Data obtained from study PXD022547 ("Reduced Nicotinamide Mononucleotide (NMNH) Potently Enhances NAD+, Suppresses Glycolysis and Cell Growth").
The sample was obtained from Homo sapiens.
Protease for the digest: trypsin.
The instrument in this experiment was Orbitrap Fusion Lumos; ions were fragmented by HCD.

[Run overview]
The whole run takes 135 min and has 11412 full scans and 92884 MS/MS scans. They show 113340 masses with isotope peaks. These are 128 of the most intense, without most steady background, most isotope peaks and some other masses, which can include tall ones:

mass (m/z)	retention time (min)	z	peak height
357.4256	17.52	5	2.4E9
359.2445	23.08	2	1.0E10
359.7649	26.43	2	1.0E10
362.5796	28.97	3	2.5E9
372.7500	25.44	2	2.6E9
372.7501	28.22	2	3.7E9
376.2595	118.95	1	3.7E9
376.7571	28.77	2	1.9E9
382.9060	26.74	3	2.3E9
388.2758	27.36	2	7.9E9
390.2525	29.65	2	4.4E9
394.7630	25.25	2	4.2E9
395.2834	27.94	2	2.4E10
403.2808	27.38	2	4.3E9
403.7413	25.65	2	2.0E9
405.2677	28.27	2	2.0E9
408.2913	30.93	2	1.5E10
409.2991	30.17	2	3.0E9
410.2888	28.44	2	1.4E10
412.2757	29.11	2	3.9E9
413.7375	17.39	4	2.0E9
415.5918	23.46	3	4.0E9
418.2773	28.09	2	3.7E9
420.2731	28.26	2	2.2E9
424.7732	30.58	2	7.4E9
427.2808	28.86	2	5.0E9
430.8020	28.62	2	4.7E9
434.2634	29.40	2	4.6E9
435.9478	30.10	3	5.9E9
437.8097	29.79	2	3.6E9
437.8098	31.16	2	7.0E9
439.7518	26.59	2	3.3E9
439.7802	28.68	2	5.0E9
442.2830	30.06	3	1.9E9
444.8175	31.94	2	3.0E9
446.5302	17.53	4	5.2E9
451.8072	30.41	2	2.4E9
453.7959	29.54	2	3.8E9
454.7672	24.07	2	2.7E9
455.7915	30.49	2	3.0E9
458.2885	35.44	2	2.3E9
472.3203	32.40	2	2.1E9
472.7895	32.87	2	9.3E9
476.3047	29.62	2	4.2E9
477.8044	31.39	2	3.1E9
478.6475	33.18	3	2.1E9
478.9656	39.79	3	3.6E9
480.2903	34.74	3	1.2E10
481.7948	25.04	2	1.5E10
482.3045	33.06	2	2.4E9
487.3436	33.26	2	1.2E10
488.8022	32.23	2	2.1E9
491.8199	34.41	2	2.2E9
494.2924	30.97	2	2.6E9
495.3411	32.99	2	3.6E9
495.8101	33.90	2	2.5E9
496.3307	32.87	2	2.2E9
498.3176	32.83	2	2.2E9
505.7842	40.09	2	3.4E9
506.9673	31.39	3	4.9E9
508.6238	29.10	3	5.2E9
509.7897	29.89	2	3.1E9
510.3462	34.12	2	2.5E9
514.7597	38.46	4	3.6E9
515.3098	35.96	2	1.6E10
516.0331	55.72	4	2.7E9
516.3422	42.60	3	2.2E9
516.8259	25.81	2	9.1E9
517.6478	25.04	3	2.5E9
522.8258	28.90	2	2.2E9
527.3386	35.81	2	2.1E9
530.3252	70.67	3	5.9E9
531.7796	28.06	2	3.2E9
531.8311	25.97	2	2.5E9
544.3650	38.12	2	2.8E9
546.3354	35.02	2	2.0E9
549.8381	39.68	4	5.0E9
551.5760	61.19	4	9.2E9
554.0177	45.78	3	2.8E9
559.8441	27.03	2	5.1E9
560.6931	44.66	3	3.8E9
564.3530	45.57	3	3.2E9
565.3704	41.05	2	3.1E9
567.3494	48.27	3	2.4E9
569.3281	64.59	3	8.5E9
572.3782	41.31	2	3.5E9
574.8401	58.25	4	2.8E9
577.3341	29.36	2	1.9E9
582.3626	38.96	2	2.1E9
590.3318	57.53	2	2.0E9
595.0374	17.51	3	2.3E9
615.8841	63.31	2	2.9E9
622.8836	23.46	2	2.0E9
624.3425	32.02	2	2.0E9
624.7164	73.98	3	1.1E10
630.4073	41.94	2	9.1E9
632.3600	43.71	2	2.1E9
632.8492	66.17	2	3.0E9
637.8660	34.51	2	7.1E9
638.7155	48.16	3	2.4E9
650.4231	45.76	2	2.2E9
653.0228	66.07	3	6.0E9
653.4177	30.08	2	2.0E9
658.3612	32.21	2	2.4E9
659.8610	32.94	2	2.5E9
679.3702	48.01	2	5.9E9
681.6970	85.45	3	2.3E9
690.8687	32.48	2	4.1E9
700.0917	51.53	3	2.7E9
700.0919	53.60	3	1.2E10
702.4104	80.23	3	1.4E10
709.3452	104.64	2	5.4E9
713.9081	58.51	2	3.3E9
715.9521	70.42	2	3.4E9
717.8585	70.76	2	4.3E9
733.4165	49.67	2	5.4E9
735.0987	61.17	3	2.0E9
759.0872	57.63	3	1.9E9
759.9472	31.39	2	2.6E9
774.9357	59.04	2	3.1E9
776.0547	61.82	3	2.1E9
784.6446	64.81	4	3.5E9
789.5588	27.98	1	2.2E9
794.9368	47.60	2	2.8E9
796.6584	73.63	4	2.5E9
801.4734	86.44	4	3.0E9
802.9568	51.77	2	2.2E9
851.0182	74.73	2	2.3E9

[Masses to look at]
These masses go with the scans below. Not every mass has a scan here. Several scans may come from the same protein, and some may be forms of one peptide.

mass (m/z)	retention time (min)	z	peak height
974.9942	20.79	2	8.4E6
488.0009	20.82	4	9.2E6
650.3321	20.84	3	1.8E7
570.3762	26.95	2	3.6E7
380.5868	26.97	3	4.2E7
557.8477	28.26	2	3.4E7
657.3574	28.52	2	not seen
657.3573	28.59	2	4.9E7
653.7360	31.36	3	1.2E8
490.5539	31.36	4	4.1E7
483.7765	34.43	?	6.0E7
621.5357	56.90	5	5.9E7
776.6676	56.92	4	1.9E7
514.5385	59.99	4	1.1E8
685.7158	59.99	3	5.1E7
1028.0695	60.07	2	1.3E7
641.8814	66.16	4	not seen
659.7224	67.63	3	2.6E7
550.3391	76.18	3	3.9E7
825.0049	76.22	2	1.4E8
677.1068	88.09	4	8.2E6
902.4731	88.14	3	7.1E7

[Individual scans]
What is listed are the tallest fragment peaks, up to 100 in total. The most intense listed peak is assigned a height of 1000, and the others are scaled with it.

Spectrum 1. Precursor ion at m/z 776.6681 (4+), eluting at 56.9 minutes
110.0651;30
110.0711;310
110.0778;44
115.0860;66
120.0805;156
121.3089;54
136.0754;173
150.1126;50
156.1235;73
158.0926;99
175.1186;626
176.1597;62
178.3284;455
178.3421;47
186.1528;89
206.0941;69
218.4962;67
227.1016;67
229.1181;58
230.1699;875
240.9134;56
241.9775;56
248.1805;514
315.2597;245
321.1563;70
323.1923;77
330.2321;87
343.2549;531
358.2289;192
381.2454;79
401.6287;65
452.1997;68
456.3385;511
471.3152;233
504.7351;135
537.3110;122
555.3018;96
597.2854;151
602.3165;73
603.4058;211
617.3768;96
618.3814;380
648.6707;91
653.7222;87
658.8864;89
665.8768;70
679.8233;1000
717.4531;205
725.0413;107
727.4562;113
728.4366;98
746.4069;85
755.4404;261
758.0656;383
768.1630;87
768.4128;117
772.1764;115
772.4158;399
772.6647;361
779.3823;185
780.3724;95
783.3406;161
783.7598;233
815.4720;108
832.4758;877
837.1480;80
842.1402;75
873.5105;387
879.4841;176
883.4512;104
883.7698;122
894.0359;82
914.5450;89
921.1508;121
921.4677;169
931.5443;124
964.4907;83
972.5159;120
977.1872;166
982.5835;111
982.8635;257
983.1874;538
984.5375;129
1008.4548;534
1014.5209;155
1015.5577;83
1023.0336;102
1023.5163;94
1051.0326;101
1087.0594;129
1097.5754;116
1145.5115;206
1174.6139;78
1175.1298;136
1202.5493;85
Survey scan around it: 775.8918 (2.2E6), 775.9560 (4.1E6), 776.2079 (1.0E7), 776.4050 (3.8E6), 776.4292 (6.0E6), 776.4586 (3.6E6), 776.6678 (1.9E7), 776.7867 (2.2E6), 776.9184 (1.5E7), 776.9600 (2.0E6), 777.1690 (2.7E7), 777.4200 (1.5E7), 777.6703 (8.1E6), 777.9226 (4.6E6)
ID: (tmt)-LLFNDVQTLK(tmt)DGRHPQGEQMYR
P(correct): 99%
Annotated peaks:
m/z 679.82: y11(2+)
m/z 832.48: b5
m/z 230.17: whole tag
m/z 175.12: y1
m/z 1008.45: y8
m/z 343.25: b1
m/z 456.34: b2
m/z 772.42: prec-NH3(4+)
m/z 873.51: b11(2+)
m/z 758.07: y17(3+)
m/z 772.66: prec-NH3(4+) M+1
m/z 110.07: imm H
m/z 315.26: a1
m/z 603.41: b3
m/z 1145.51: y9
m/z 717.45: b4
m/z 136.08: imm Y
m/z 977.19: b21(3+)
m/z 783.34: y6
m/z 120.08: imm F
m/z 1014.52: y15-NH3(2+)
m/z 597.29: y4
m/z 504.74: y8(2+)
m/z 1087.06: y16(2+)
m/z 931.54: b6
m/z 921.15: y21(3+)
m/z 972.52: y14(2+)
m/z 772.18: prec-H2O(4+)
m/z 725.04: y16(3+)
m/z 883.45: y20(3+)
m/z 1023.03: y15(2+)
m/z 158.09: y1-NH3
m/z 648.67: y14(3+)
m/z 653.72: b13(3+)
m/z 321.16: y2-NH3
m/z 452.20: y3-NH3

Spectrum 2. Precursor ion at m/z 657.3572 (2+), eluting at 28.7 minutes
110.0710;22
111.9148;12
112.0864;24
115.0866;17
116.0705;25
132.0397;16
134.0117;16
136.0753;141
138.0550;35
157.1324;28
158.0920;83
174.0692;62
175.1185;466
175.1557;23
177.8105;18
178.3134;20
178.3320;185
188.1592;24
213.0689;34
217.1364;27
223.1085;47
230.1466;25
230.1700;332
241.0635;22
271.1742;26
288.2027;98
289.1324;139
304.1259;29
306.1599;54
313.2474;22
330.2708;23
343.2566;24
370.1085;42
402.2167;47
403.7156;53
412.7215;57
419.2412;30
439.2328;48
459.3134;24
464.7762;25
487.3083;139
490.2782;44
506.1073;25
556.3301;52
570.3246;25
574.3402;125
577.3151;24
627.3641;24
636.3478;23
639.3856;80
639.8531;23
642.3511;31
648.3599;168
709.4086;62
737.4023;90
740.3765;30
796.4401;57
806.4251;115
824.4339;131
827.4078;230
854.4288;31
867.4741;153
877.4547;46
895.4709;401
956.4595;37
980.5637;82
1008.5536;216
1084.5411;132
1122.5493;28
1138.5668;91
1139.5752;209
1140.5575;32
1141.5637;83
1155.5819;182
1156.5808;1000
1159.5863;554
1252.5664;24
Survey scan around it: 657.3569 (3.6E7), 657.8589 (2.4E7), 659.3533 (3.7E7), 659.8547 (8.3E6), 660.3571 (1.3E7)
ID: (tmt)-KESYSALMR
P(correct): 75%
Also possible: K(tmt)ESYSALMR [25%]
Annotated peaks for the leading candidate:
m/z 175.12: y1
m/z 895.47: b6
m/z 230.17: whole tag
m/z 827.41: y7
m/z 1008.55: b7
m/z 648.36: prec-H2O(2+)
m/z 867.47: a6
m/z 136.08: imm Y
m/z 289.13: y2-NH3
m/z 487.31: b2
m/z 824.43: b5
m/z 574.34: b3
m/z 806.43: b5-H2O
m/z 737.40: b4
m/z 158.09: y1-NH3
m/z 980.56: a7
m/z 709.41: a4
m/z 796.44: a5
m/z 412.72: b5(2+)
m/z 306.16: y2
m/z 403.72: b5-H2O(2+)
m/z 556.33: b3-H2O
m/z 439.23: b6-H2O(2+)
m/z 402.22: y3-NH3
m/z 877.45: b6-H2O
m/z 490.28: y4
m/z 956.46: y8
m/z 419.24: y3
m/z 740.38: y6
m/z 577.32: y5
m/z 459.31: a2
m/z 112.09: imm R-NH3
m/z 330.27: a1

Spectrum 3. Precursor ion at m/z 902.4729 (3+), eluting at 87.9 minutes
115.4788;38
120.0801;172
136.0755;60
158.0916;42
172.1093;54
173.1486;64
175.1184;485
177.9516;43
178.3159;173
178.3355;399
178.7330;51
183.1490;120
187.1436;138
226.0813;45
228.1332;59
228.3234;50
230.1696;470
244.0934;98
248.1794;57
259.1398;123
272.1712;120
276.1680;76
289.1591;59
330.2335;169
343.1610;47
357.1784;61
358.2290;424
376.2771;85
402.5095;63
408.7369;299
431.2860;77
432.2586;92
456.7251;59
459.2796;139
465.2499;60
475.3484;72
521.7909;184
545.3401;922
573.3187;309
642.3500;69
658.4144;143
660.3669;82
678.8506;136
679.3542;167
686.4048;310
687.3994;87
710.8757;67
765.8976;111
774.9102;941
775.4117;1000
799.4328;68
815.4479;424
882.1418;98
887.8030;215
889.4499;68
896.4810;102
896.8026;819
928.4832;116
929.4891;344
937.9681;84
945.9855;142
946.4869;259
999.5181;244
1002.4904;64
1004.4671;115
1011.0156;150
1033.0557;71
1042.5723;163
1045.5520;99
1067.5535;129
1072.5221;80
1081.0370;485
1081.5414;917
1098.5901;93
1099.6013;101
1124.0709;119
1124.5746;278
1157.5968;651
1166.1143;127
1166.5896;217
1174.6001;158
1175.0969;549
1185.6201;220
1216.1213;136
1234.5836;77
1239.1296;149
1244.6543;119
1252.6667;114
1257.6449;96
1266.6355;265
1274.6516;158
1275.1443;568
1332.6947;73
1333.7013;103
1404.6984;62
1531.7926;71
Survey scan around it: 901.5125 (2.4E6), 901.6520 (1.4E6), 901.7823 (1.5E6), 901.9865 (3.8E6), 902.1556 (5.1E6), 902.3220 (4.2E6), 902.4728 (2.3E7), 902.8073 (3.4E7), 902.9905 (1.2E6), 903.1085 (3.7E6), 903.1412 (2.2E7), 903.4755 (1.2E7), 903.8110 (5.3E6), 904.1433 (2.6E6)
ID: (tmt)-QTNLENLDQAFSVAERDLGVTR
P(correct): 99%
Annotated peaks:
m/z 775.41: y14(2+) M+1
m/z 774.91: y14(2+)
m/z 545.34: y5
m/z 1081.54: b17(2+) M+1
m/z 896.80: prec-NH3(3+)
m/z 1157.60: b8
m/z 175.12: y1
m/z 1081.04: b17(2+)
m/z 230.17: whole tag
m/z 358.23: b1
m/z 815.45: b5
m/z 929.49: b6
m/z 686.40: b4
m/z 573.32: b3
m/z 408.74: y7(2+)
m/z 1124.57: y20(2+) M+1
m/z 946.49: y17(2+) M+1
m/z 999.52: y9-NH3
m/z 1185.62: y11-NH3
m/z 120.08: imm F
m/z 330.23: a1
m/z 1042.57: b7
m/z 1174.60: y21(2+)
m/z 945.99: y17(2+)
m/z 459.28: b2
m/z 259.14: y2-NH3
m/z 1124.07: y20(2+)
m/z 928.48: y8-NH3
m/z 765.90: y14-H2O(2+)
m/z 1333.70: y12-NH3 M+1
m/z 1099.60: y10-NH3 M+1
m/z 244.09: internal-EN
m/z 1257.64: b21-NH3(2+)
m/z 1098.59: y10-NH3
m/z 432.26: y4
m/z 660.37: y6
m/z 1072.52: b17-NH3(2+)
m/z 431.29: a2
m/z 276.17: y2
m/z 1332.69: y12-NH3
m/z 1531.79: y14-NH3
m/z 642.35: y6-H2O
m/z 799.43: y7-NH3
m/z 710.88: y13(2+)
m/z 357.18: internal-NLE
m/z 228.13: internal-NL
m/z 343.16: internal-NLD
m/z 226.08: internal-EN-H2O
m/z 158.09: y1-NH3

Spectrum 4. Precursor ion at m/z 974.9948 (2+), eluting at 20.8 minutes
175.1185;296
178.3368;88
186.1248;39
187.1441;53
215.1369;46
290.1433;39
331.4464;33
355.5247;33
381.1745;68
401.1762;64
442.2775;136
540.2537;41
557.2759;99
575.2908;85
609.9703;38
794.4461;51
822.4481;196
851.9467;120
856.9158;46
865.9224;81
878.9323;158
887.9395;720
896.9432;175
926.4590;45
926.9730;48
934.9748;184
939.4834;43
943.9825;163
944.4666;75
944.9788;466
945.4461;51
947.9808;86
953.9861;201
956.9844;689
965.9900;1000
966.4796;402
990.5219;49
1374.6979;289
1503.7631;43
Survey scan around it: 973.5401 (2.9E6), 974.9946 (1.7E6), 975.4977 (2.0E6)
ID: TLARPGPEPAPATDERDR
P(correct): 90%
Annotated peaks:
m/z 965.99: prec-H2O(2+)
m/z 887.94: b17(2+)
m/z 966.48: prec-NH3(2+)
m/z 175.12: y1
m/z 1374.70: b14
m/z 822.45: b8
m/z 878.93: b17-H2O(2+)
m/z 442.28: b4
m/z 557.28: y4-H2O
m/z 575.29: y4
m/z 381.17: internal-PGPE
m/z 401.18: internal-DER
m/z 187.14: a2
m/z 794.45: a8
m/z 990.52: b10
m/z 215.14: b2
m/z 1503.76: b15
m/z 290.14: y2

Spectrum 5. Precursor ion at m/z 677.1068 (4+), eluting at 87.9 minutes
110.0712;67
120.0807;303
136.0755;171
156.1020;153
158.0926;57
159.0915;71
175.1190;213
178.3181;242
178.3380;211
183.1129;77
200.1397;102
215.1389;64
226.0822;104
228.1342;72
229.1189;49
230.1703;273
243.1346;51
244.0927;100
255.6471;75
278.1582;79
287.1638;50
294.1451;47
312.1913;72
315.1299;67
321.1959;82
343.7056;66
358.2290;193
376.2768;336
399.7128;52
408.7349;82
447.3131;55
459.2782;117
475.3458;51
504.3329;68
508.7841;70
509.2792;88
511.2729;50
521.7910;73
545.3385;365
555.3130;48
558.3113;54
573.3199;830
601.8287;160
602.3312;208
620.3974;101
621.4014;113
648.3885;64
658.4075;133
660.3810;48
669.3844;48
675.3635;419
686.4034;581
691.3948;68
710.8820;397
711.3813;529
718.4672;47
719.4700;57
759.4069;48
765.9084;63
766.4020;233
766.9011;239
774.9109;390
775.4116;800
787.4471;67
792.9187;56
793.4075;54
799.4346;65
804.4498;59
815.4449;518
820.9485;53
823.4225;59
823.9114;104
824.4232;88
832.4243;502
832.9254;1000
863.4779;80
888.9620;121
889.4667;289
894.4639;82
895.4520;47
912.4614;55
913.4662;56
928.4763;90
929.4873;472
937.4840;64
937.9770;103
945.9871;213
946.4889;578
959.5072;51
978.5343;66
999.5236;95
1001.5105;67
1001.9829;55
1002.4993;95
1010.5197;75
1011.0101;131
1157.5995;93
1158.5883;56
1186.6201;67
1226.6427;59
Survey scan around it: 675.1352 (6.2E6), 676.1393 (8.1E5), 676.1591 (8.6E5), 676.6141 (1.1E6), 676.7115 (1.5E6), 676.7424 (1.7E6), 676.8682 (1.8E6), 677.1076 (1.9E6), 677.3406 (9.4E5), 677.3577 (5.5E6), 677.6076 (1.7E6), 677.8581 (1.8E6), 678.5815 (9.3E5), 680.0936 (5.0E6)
Same neutral mass as scan 3, in a different charge state and at about the same time. The peaks in common include that scan's b6, b8, y1, y5, y7(2+), y13(2+), y14(2+) and y17(2+).
ID: (tmt)-QTNLENLDQAFSVAERDLGVTR
P(correct): 99%
Annotated peaks:
m/z 832.93: y15(2+) M+1
m/z 573.32: b3
m/z 686.40: b4
m/z 711.38: y13(2+) M+1
m/z 815.44: b5
m/z 832.42: y15(2+)
m/z 929.49: b6
m/z 675.36: y12(2+)
m/z 710.88: y13(2+)
m/z 774.91: y14(2+)
m/z 545.34: y5
m/z 120.08: imm F
m/z 230.17: whole tag
m/z 766.90: y14-NH3(2+) M+1
m/z 766.40: y14-NH3(2+)
m/z 945.99: y17(2+)
m/z 175.12: y1
m/z 602.33: y11(2+) M+1
m/z 358.23: b1
m/z 601.83: y11(2+)
m/z 658.41: a4
m/z 888.96: y16(2+)
m/z 459.28: b2
m/z 226.08: internal-EN-H2O
m/z 823.91: y15-NH3(2+)
m/z 200.14: internal-NL-CO
m/z 244.09: internal-EN
m/z 999.52: y9-NH3
m/z 1157.60: b8
m/z 928.48: y8-NH3
m/z 408.73: y7(2+)
m/z 228.13: internal-NL
m/z 1001.51: y18-H2O(2+)
m/z 787.45: a5
m/z 315.13: internal-DQA
m/z 799.43: y7-NH3
m/z 215.14: internal-LE-CO
m/z 765.91: y14-H2O(2+)
m/z 823.42: y15-H2O(2+)
m/z 158.09: y1-NH3
m/z 913.47: b6-NH3 M+1
m/z 912.46: b6-NH3
m/z 558.31: y10(2+)
m/z 243.13: internal-LE
m/z 229.12: internal-LD
m/z 555.31: b3-H2O

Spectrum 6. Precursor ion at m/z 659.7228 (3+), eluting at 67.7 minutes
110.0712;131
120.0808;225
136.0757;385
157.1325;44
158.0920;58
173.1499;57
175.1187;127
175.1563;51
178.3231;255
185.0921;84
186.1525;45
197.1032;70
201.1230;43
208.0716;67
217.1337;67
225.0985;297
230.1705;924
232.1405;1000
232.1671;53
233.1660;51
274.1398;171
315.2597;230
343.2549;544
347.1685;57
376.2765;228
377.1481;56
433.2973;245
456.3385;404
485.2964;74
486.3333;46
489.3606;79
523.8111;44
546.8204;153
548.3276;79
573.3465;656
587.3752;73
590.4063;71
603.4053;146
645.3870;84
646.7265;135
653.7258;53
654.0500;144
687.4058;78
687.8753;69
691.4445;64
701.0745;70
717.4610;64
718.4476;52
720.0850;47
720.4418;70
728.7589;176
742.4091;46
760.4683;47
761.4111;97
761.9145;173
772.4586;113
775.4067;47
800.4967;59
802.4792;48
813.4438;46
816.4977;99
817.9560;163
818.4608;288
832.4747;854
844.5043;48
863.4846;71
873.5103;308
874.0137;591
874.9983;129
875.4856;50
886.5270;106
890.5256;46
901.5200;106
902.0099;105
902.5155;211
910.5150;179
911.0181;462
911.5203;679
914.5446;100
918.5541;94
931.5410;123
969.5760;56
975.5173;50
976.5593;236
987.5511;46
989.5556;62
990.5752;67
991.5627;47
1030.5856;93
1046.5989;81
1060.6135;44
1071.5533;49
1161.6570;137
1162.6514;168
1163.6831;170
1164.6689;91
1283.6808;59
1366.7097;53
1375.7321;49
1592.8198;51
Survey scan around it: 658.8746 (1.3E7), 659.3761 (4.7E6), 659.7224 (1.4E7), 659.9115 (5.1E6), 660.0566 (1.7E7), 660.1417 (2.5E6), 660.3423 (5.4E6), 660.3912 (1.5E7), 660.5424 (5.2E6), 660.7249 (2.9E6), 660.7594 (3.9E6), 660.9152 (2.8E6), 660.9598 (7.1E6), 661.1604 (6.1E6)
Against scan 1, this peptide measures about 1126.50 Da lighter. The peaks in common include that scan's b1, b2, b3, b5, b6, b11(2+) and y1. Shifted by that mass, divided by the ion's charge: scan 1's y16(2+) to 523.81 (y7(2+) here).
ID: (tmt)-LLFNDVQTLK(tmt)DGR
P(correct): 99%
Annotated peaks:
m/z 232.14: y2
m/z 230.17: whole tag
m/z 832.47: b5
m/z 573.35: y8(2+)
m/z 874.01: b11(2+) M+1
m/z 343.25: b1
m/z 456.34: b2
m/z 873.51: b11(2+)
m/z 818.46: y12(2+) M+1
m/z 315.26: a1
m/z 120.08: imm F
m/z 902.52: b12(2+) M+1
m/z 761.91: y11(2+) M+1
m/z 817.96: y12(2+)
m/z 603.41: b3
m/z 654.05: prec-NH3(3+)
m/z 175.12: y1
m/z 931.54: b6
m/z 901.52: y6-NH3
m/z 902.01: b12(2+)
m/z 761.41: y11(2+)
m/z 918.55: y6
m/z 1046.60: y7
m/z 687.41: y4-NH3
m/z 687.88: y10(2+)
m/z 158.09: y1-NH3
m/z 347.17: y3
m/z 377.15: internal-FND
m/z 653.73: prec-H2O(3+)
m/z 523.81: y7(2+)

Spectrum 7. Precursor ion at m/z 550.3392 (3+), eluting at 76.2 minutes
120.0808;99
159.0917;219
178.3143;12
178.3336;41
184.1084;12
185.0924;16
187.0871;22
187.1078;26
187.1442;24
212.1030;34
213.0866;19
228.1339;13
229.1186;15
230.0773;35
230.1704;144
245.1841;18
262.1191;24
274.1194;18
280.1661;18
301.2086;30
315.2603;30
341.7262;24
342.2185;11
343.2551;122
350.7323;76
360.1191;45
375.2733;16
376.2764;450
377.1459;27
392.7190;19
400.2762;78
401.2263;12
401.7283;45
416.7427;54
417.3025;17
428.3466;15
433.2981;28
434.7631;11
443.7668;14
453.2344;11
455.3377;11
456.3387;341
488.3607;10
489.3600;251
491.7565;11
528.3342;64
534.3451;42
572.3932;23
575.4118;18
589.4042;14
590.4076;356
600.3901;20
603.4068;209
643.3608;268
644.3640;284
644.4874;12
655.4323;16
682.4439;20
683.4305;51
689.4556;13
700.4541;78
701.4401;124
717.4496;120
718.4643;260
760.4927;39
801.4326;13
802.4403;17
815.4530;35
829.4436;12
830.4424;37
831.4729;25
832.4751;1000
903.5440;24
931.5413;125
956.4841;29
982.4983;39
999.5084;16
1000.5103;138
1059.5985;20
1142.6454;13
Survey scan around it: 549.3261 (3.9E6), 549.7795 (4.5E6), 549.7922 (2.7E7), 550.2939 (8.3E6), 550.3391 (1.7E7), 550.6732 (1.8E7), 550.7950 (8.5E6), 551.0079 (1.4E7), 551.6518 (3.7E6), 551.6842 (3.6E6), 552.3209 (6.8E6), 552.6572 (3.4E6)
Compared with scan 6, the neutral mass is about 328.15 Da lighter. The peaks in common include scan 6's b1, b2, b3, b5 and b6. Shifted by that mass: that scan's y6 to 590.41 (y3 here), y7 to 718.46 (y4 here).
ID: (tmt)-LLFNDVQTLK(tmt)
P(correct): 99%
Annotated peaks:
m/z 832.48: b5
m/z 376.28: y1
m/z 590.41: y3
m/z 456.34: b2
m/z 718.46: y4
m/z 489.36: y2
m/z 603.41: b3
m/z 230.17: whole tag
m/z 931.54: b6
m/z 701.44: y4-NH3
m/z 343.26: b1
m/z 717.45: b4
m/z 120.08: imm F
m/z 700.45: y4-H2O
m/z 350.73: y4-H2O(2+)
m/z 230.08: internal-ND
m/z 815.45: b5-NH3
m/z 315.26: a1
m/z 377.15: internal-FND
m/z 262.12: internal-FN
m/z 903.54: a6
m/z 572.39: y3-H2O
m/z 1059.60: b7
m/z 245.18: y2(2+)
m/z 575.41: a3
m/z 428.35: a2
m/z 689.46: a4
m/z 1142.65: b8-H2O
m/z 228.13: internal-VQ

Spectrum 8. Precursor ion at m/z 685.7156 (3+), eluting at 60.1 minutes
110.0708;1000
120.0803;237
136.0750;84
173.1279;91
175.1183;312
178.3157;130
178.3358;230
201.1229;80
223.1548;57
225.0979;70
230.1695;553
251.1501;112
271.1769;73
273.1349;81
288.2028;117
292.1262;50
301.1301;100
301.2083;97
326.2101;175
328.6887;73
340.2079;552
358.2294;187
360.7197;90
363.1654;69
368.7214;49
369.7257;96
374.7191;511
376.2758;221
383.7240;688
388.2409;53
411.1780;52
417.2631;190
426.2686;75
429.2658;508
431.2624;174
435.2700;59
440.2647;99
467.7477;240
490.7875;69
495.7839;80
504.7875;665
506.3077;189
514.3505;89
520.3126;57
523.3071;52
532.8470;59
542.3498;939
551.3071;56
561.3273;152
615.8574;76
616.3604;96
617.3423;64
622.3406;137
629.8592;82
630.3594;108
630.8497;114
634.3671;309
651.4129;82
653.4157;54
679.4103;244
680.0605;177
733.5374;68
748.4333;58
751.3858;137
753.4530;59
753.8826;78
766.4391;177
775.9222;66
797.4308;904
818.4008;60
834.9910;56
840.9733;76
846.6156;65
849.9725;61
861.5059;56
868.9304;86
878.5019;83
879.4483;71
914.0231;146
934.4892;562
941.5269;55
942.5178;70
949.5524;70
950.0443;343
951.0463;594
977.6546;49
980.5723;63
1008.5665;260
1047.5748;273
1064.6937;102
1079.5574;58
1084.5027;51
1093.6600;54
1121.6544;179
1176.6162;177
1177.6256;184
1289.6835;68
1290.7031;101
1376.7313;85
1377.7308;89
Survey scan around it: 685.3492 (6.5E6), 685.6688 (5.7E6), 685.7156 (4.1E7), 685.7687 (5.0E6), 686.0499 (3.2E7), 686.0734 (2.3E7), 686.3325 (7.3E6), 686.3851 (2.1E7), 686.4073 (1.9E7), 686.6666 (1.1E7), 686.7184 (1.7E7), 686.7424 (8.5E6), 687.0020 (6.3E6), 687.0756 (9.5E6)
ID: (tmt)-QALHSLELHYQAFLR
P(correct): 99%
Annotated peaks:
m/z 110.07: imm H
m/z 542.35: b3
m/z 797.43: y6
m/z 383.72: b5(2+)
m/z 504.79: b7(2+)
m/z 934.49: y7
m/z 230.17: whole tag
m/z 340.21: b4(2+)
m/z 374.72: b5-H2O(2+)
m/z 429.27: b2
m/z 175.12: y1
m/z 634.37: y5
m/z 1047.57: y8
m/z 1008.57: b7
m/z 679.41: b4
m/z 467.75: y7(2+)
m/z 120.08: imm F
m/z 417.26: y3-H2O
m/z 506.31: y4
m/z 358.23: b1
m/z 1177.63: y9 M+1
m/z 1121.65: b8
m/z 766.44: b5
m/z 1176.62: y9
m/z 431.26: b6-H2O(2+)
m/z 561.33: b8(2+)
m/z 288.20: y2
m/z 251.15: internal-LH
m/z 630.36: b9(2+) M+1
m/z 301.13: internal-HY
m/z 440.26: b6(2+)
m/z 173.13: internal-SL-CO
m/z 1377.73: y11 M+1
m/z 514.35: a3
m/z 1376.73: y11
m/z 136.08: imm Y
m/z 651.41: a4
m/z 629.86: b9(2+)
m/z 273.13: internal-HY-CO
m/z 201.12: internal-SL
m/z 495.78: b7-H2O(2+)
m/z 271.18: y2-NH3
m/z 225.10: internal-HS
m/z 363.17: internal-YQA
m/z 617.34: y5-NH3
m/z 980.57: a7
m/z 435.27: y3
m/z 748.43: b5-H2O
m/z 223.15: internal-LH-CO
m/z 861.51: b6-H2O
m/z 1093.66: a8
Likely interfering peptide: (tmt)-ASYAEQLSMLK(tmt)K(tmt) (3+), giving y1 376.28, b2 388.24, b4 622.34, y2 733.54, b5 751.39, y3 846.62, y4 977.65, y5 1064.69, b8 1079.56

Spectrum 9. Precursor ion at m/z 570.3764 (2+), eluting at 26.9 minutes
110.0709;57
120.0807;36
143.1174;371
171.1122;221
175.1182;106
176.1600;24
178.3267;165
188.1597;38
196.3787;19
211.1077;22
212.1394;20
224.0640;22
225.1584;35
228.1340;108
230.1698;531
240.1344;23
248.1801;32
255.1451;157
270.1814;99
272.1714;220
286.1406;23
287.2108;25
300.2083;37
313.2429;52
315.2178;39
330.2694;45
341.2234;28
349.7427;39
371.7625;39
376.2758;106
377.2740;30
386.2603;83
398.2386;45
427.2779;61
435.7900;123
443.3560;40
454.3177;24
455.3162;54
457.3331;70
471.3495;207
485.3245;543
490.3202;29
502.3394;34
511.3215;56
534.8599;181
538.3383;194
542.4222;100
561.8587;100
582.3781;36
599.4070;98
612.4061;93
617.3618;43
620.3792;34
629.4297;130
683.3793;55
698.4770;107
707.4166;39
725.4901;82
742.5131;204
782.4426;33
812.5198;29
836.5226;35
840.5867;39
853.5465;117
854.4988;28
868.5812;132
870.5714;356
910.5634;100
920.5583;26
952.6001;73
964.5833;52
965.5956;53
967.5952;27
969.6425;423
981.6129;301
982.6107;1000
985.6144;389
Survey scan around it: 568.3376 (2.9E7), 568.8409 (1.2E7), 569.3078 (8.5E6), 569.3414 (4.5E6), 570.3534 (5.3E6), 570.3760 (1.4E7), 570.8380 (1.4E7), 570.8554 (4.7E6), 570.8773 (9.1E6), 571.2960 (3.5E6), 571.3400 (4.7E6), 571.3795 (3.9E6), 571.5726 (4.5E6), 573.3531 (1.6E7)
ID: AVVQLK(tmt)PR
P(correct): 99%
Annotated peaks:
m/z 485.32: y6(2+)
m/z 230.17: whole tag
m/z 969.64: y6
m/z 143.12: a2
m/z 870.57: y5
m/z 171.11: b2
m/z 272.17: y2
m/z 471.35: internal-LK(tmt)
m/z 742.51: y4
m/z 534.86: y7(2+)
m/z 255.15: y2-NH3
m/z 868.58: b6
m/z 629.43: y3
m/z 435.79: y5(2+)
m/z 853.55: y5-NH3
m/z 228.13: internal-VQ
m/z 698.48: internal-VQLK(tmt)
m/z 175.12: y1
m/z 561.86: prec-NH3(2+)
m/z 270.18: b3
m/z 599.41: internal-QLK(tmt)
m/z 612.41: y3-NH3
m/z 725.49: y4-NH3
m/z 427.28: y5-NH3(2+)
m/z 511.32: b5
m/z 455.32: internal-K(tmt)P
m/z 398.24: b4
m/z 443.36: internal-LK(tmt)-CO
m/z 371.76: y4(2+)
m/z 840.59: a6

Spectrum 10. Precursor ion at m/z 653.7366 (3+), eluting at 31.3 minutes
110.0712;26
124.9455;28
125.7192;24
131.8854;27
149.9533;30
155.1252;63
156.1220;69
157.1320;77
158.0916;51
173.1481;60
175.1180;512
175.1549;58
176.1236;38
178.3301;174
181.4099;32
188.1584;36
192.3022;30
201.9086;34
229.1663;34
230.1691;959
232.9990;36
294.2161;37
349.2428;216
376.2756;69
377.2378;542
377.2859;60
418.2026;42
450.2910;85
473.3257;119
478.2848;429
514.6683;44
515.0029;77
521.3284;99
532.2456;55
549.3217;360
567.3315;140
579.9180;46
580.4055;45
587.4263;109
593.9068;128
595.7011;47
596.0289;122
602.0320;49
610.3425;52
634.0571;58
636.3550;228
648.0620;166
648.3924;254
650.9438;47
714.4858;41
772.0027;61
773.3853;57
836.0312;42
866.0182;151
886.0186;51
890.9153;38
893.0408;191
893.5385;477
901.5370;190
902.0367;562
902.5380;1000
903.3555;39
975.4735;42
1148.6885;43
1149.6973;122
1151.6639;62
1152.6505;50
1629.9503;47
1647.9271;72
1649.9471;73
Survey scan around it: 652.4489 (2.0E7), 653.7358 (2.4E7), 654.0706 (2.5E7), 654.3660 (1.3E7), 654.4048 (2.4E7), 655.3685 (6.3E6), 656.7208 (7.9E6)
ID: (tmt)-K(tmt)IK(tmt)ELQNAGDR
P(correct): 90%
Annotated peaks:
m/z 230.17: whole tag
m/z 175.12: y1
m/z 648.39: prec-NH3(3+) M+1
m/z 893.04: b10(2+)
m/z 648.06: prec-NH3(3+)
m/z 593.91: b4(2+)
m/z 587.43: b1
m/z 773.39: y7
m/z 532.25: y5
m/z 158.09: y1-NH3
m/z 418.20: y4
m/z 176.12: y1 M+1
m/z 294.22: b1(2+)

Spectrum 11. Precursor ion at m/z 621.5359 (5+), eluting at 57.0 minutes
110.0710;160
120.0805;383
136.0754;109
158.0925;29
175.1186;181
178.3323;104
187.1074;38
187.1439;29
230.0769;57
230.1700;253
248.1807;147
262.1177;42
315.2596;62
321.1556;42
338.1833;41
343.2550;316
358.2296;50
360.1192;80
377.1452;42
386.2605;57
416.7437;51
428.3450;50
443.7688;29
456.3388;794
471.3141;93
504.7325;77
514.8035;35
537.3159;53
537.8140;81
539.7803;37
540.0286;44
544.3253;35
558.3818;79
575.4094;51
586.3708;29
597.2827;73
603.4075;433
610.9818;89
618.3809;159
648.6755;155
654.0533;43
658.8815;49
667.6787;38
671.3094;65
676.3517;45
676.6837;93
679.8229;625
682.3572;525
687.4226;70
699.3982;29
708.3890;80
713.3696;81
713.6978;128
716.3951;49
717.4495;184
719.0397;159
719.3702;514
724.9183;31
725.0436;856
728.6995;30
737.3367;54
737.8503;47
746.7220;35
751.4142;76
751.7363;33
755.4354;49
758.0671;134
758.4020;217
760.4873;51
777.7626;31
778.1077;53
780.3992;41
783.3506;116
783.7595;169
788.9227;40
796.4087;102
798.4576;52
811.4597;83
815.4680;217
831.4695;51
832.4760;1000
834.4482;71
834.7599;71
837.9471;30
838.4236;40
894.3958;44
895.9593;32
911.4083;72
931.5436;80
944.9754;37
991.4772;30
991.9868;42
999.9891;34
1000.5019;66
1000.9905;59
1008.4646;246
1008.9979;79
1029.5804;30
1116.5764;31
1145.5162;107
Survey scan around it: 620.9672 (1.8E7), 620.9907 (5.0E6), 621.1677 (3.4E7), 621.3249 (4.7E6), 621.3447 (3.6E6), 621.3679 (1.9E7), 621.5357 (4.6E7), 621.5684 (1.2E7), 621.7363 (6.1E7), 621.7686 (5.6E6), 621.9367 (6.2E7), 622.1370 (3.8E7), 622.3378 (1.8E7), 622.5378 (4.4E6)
Same neutral mass as scan 1, at another charge and at about the same time. The peaks in common include scan 1's y6, y8, y8(2+), y9, y11(2+), y14(3+), y16(3+) and y17(3+).
ID: (tmt)-LLFNDVQTLK(tmt)DGRHPQGEQMYR
P(correct): 99%
Annotated peaks:
m/z 832.48: b5
m/z 725.04: y16(3+)
m/z 456.34: b2
m/z 679.82: y11(2+)
m/z 682.36: y15(3+)
m/z 603.41: b3
m/z 120.08: imm F
m/z 343.26: b1
m/z 230.17: whole tag
m/z 1008.46: y8
m/z 758.40: y17(3+) M+1
m/z 717.45: b4
m/z 175.12: y1
m/z 110.07: imm H
m/z 648.68: y14(3+)
m/z 758.07: y17(3+)
m/z 783.35: y6
m/z 136.08: imm Y
m/z 1145.52: y9
m/z 796.41: y18(3+)
m/z 610.98: y13(3+)
m/z 931.54: b6
m/z 504.73: y8(2+)
m/z 597.28: y4
m/z 911.41: y7
m/z 687.42: internal-TLK(tmt)D
m/z 671.31: y11-NH3(2+)
m/z 315.26: a1
m/z 230.08: internal-ND
m/z 737.34: y12(2+)
m/z 575.41: a3
m/z 428.35: a2
m/z 262.12: internal-FN
m/z 377.15: internal-FND
m/z 321.16: y2-NH3
m/z 338.18: y2
m/z 158.09: y1-NH3

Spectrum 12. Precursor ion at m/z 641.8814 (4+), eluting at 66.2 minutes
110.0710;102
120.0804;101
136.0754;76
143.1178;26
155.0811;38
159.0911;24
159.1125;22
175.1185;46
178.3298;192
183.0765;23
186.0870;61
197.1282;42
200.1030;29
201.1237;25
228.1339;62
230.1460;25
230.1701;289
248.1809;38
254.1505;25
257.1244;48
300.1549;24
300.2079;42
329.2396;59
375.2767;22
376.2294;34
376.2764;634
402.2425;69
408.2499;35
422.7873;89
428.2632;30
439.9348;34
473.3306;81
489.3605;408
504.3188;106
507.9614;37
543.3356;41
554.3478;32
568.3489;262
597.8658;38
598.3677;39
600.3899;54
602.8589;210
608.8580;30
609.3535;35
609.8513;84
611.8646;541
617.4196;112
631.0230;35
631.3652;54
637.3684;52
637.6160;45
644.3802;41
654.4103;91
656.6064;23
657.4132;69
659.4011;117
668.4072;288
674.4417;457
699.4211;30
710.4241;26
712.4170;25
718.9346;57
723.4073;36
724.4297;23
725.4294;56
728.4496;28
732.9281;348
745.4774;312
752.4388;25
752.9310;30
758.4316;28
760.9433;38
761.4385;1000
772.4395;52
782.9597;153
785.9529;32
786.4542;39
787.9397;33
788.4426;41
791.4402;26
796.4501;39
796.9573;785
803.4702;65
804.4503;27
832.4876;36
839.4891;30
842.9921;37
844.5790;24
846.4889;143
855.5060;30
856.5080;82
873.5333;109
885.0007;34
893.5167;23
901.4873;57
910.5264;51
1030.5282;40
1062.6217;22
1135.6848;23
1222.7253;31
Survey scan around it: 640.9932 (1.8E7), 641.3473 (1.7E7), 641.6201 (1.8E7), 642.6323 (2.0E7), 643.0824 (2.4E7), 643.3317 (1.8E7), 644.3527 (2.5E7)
ID: (tmt)-SK(tmt)GIYQSLEGAVQAGQLK(tmt)
P(correct): 99%
Annotated peaks:
m/z 761.44: b10(2+)
m/z 796.96: b11(2+)
m/z 376.28: y1
m/z 611.86: b7(2+)
m/z 674.44: y4
m/z 489.36: y2
m/z 732.93: b9(2+)
m/z 745.48: y5
m/z 230.17: whole tag
m/z 668.41: b8(2+)
m/z 568.35: b6(2+)
m/z 602.86: b7-H2O(2+)
m/z 846.49: b12(2+)
m/z 659.40: b8-H2O(2+)
m/z 617.42: y3
m/z 873.53: y6
m/z 504.32: b5(2+)
m/z 422.79: b4(2+)
m/z 856.51: y6-NH3
m/z 136.08: imm Y
m/z 657.41: y4-NH3
m/z 228.13: internal-VQ
m/z 186.09: internal-GQ
m/z 600.39: y3-NH3
m/z 910.53: b13(2+)
m/z 257.12: internal-QAG
m/z 788.44: b11-NH3(2+)
m/z 1222.73: b7
m/z 855.51: prec(3+)
m/z 752.93: b10-NH3(2+)
m/z 200.10: internal-QA
m/z 728.45: y5-NH3
m/z 752.44: b10-H2O(2+)
m/z 201.12: internal-SL
m/z 300.15: internal-LEG
m/z 1135.68: b6

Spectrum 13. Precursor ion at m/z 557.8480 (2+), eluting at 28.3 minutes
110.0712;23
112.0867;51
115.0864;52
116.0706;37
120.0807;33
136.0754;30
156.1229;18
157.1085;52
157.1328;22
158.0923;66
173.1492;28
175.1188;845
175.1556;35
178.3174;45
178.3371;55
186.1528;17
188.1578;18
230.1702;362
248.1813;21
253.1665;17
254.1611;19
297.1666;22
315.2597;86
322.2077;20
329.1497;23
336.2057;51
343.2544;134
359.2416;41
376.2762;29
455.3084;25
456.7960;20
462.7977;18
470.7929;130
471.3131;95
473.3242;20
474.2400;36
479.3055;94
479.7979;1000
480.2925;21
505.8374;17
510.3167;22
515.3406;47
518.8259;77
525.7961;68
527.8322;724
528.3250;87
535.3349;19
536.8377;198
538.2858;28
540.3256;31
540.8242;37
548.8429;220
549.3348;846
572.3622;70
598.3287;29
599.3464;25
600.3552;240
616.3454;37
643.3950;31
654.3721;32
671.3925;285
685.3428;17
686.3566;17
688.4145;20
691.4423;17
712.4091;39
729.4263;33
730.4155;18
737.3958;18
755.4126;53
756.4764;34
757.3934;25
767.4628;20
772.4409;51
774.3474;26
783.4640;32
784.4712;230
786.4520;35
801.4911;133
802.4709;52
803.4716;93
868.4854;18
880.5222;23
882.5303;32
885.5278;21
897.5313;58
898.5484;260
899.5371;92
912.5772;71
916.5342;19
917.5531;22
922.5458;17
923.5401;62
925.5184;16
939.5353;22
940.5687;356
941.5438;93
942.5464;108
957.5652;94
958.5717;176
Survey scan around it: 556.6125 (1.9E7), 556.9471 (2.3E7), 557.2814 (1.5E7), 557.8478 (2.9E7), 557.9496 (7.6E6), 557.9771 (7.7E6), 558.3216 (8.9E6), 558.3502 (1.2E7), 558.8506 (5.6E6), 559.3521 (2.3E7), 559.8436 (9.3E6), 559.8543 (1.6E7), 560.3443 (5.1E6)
ID: (tmt)-LQEALRR
P(correct): 25%
Annotated peaks:
m/z 549.33: prec-NH3(2+)
m/z 175.12: y1
m/z 230.17: whole tag
m/z 940.57: b6
m/z 671.39: b4
m/z 600.36: b3
m/z 784.47: b5
m/z 548.84: prec-H2O(2+)
m/z 343.25: b1
m/z 470.79: b6(2+)
m/z 471.31: b2
m/z 315.26: a1
m/z 912.58: a6
m/z 572.36: a3
m/z 158.09: y1-NH3
m/z 755.41: y6-NH3
m/z 157.11: y1-H2O
m/z 112.09: imm R-NH3
m/z 772.44: y6
m/z 515.34: y4
m/z 756.48: a5
m/z 654.37: b4-NH3
m/z 643.40: a4

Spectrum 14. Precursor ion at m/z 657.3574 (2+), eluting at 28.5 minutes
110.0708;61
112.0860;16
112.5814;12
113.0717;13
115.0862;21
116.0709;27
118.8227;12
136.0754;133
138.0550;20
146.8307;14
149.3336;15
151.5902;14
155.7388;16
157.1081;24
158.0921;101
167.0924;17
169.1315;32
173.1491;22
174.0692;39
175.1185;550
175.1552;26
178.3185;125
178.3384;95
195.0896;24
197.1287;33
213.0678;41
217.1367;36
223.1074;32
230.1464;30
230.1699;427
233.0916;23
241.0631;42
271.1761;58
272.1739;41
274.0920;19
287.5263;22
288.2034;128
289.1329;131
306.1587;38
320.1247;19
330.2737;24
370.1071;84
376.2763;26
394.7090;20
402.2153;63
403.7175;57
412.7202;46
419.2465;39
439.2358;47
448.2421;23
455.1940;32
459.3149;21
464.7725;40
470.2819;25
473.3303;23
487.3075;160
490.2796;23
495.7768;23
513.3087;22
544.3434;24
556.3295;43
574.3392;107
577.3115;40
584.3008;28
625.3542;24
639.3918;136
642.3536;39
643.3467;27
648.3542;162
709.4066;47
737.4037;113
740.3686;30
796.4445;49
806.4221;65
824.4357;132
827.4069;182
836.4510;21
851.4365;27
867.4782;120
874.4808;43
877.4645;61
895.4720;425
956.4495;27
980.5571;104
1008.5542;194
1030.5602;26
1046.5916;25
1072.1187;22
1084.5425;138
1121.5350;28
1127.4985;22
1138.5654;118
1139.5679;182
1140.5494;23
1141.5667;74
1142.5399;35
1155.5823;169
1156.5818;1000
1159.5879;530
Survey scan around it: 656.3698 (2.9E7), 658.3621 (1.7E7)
ID: (tmt)-KESYSALMR
P(correct): 60%
Also possible: K(tmt)ESYSALMR [40%]
Annotated peaks for the leading candidate:
m/z 175.12: y1
m/z 230.17: whole tag
m/z 895.47: b6
m/z 1008.55: b7
m/z 827.41: y7
m/z 648.35: prec-H2O(2+)
m/z 487.31: b2
m/z 136.08: imm Y
m/z 824.44: b5
m/z 289.13: y2-NH3
m/z 867.48: a6
m/z 737.40: b4
m/z 574.34: b3
m/z 980.56: a7
m/z 158.09: y1-NH3
m/z 806.42: b5-H2O
m/z 402.22: y3-NH3
m/z 877.46: b6-H2O
m/z 403.72: b5-H2O(2+)
m/z 796.44: a5
m/z 709.41: a4
m/z 439.24: b6-H2O(2+)
m/z 412.72: b5(2+)
m/z 556.33: b3-H2O
m/z 577.31: y5
m/z 419.25: y3
m/z 306.16: y2
m/z 740.37: y6
m/z 956.45: y8
m/z 470.28: b2-NH3
m/z 157.11: y1-H2O
m/z 330.27: a1
m/z 495.78: b7-H2O(2+)
m/z 490.28: y4
m/z 448.24: b6(2+)
m/z 459.31: a2
m/z 112.09: imm R-NH3

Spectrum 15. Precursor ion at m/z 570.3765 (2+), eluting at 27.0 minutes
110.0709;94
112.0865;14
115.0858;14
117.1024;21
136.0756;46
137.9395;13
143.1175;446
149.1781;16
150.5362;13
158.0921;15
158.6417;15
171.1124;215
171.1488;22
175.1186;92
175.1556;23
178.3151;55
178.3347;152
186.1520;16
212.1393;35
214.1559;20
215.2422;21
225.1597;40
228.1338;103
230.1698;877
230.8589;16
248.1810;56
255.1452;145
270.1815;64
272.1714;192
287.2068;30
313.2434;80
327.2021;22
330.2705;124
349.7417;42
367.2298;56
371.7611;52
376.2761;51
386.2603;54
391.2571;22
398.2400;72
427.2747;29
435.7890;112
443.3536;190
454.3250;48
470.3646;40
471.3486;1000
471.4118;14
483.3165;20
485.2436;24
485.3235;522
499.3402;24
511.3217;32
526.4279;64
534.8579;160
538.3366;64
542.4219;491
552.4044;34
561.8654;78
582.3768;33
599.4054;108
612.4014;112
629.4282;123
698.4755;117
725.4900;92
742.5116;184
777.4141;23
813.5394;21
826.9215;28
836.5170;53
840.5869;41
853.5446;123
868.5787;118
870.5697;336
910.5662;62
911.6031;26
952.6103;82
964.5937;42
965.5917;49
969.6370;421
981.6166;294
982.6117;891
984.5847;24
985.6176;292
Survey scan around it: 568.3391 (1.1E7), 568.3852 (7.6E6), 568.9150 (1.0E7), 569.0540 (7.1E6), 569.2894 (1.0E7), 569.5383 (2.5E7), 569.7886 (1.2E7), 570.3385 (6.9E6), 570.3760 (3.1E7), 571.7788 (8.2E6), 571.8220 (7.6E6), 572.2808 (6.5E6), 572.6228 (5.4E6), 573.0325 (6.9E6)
Same precursor as scan 9 and at about the same time. Shared peaks include scan 9's y3, y4, y4(2+), y5, y5(2+), y6, y6(2+) and y7(2+).
ID: AVVQLK(tmt)PR
P(correct): 99%
Annotated peaks:
m/z 230.17: whole tag
m/z 485.32: y6(2+)
m/z 143.12: a2
m/z 969.64: y6
m/z 870.57: y5
m/z 171.11: b2
m/z 272.17: y2
m/z 742.51: y4
m/z 534.86: y7(2+)
m/z 255.15: y2-NH3
m/z 853.54: y5-NH3
m/z 629.43: y3
m/z 868.58: b6
m/z 698.48: internal-VQLK(tmt)
m/z 612.40: y3-NH3
m/z 435.79: y5(2+)
m/z 599.41: internal-QLK(tmt)
m/z 725.49: y4-NH3
m/z 175.12: y1
m/z 952.61: y6-NH3
m/z 561.87: prec-NH3(2+)
m/z 398.24: b4
m/z 270.18: b3
m/z 371.76: y4(2+)
m/z 840.59: a6
m/z 511.32: b5
m/z 427.27: y5-NH3(2+)
m/z 327.20: internal-VVQ
m/z 483.32: b7(2+)
m/z 158.09: y1-NH3
m/z 112.09: imm R-NH3

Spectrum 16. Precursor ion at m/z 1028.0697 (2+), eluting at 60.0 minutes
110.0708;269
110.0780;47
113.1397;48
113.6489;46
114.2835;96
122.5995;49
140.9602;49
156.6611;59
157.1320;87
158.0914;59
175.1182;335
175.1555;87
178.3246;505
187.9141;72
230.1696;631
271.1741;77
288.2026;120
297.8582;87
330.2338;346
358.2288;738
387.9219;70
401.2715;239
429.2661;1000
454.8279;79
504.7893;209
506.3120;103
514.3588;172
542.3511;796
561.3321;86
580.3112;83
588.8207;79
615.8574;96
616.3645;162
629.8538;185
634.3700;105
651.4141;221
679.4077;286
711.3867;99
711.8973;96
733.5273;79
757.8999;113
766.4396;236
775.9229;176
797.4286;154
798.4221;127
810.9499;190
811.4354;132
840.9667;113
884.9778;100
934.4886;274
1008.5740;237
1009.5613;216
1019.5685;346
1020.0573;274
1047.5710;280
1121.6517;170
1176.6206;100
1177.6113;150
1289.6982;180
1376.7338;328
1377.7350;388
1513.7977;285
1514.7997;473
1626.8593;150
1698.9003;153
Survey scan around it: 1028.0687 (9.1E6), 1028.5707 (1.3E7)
Same neutral mass as scan 8, at another charge and at about the same time. Shared peaks include that scan's y2, y4, y5, y6, y7, y8, y9 and y11.
ID: (tmt)-QALHSLELHYQAFLR
P(correct): 99%
Annotated peaks:
m/z 429.27: b2
m/z 542.35: b3
m/z 358.23: b1
m/z 230.17: whole tag
m/z 1514.80: y12 M+1
m/z 1377.74: y11 M+1
m/z 330.23: a1
m/z 1019.57: prec-NH3(2+)
m/z 175.12: y1
m/z 1376.73: y11
m/z 679.41: b4
m/z 1513.80: y12
m/z 1047.57: y8
m/z 934.49: y7
m/z 110.07: imm H
m/z 401.27: a2
m/z 1008.57: b7
m/z 766.44: b5
m/z 651.41: a4
m/z 504.79: b7(2+)
m/z 810.95: b12(2+)
m/z 629.85: b9(2+)
m/z 1289.70: y10
m/z 514.36: a3
m/z 1121.65: b8
m/z 797.43: y6
m/z 1626.86: y13
m/z 288.20: y2
m/z 634.37: y5
m/z 506.31: y4
m/z 1176.62: y9
m/z 711.39: b10(2+)
m/z 561.33: b8(2+)
m/z 588.82: y9(2+)
m/z 271.17: y2-NH3
m/z 158.09: y1-NH3

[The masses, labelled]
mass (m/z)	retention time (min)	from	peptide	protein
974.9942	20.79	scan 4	TLARPGPEPAPATDERDR	PLEC
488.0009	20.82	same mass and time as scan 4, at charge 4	TLARPGPEPAPATDERDR	PLEC
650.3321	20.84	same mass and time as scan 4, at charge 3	TLARPGPEPAPATDERDR	PLEC
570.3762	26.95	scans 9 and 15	AVVQLK(tmt)PR	PLEC
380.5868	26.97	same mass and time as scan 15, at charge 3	AVVQLK(tmt)PR	PLEC
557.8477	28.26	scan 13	(tmt)-LQEALRR (only a guess)	PLEC (or a close relative), if the peptide is right
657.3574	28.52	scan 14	(tmt)-KESYSALMR (site uncertain)	PLEC
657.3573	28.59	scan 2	(tmt)-KESYSALMR (site uncertain)	PLEC
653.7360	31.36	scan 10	(tmt)-K(tmt)IK(tmt)ELQNAGDR	PLEC
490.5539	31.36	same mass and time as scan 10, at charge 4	(tmt)-K(tmt)IK(tmt)ELQNAGDR	PLEC
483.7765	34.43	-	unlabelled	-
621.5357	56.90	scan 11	(tmt)-LLFNDVQTLK(tmt)DGRHPQGEQMYR	PLEC
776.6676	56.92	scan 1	(tmt)-LLFNDVQTLK(tmt)DGRHPQGEQMYR	PLEC
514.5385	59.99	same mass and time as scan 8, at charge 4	(tmt)-QALHSLELHYQAFLR	PLEC
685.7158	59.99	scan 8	(tmt)-QALHSLELHYQAFLR	PLEC
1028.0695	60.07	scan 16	(tmt)-QALHSLELHYQAFLR	PLEC
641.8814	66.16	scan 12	(tmt)-SK(tmt)GIYQSLEGAVQAGQLK(tmt)	PLEC
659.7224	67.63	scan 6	(tmt)-LLFNDVQTLK(tmt)DGR	PLEC
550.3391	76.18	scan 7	(tmt)-LLFNDVQTLK(tmt)	PLEC
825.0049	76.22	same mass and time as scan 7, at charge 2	(tmt)-LLFNDVQTLK(tmt)	PLEC
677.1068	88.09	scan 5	(tmt)-QTNLENLDQAFSVAERDLGVTR	PLEC
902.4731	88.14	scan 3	(tmt)-QTNLENLDQAFSVAERDLGVTR	PLEC

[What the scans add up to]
- Scans 1, 2, 3, 4, 5, 6, 7, 8, 9, 10, 11, 12, 14, 15 and 16: 10 peptides of Plectin (PLEC, Q15149). These scans cover residues 162-179, 350-371, 476-493, 588-609, 792-800, 808-818, 927-934 and 1061-1075 of its 4684 residues. Scan 13 may belong here too.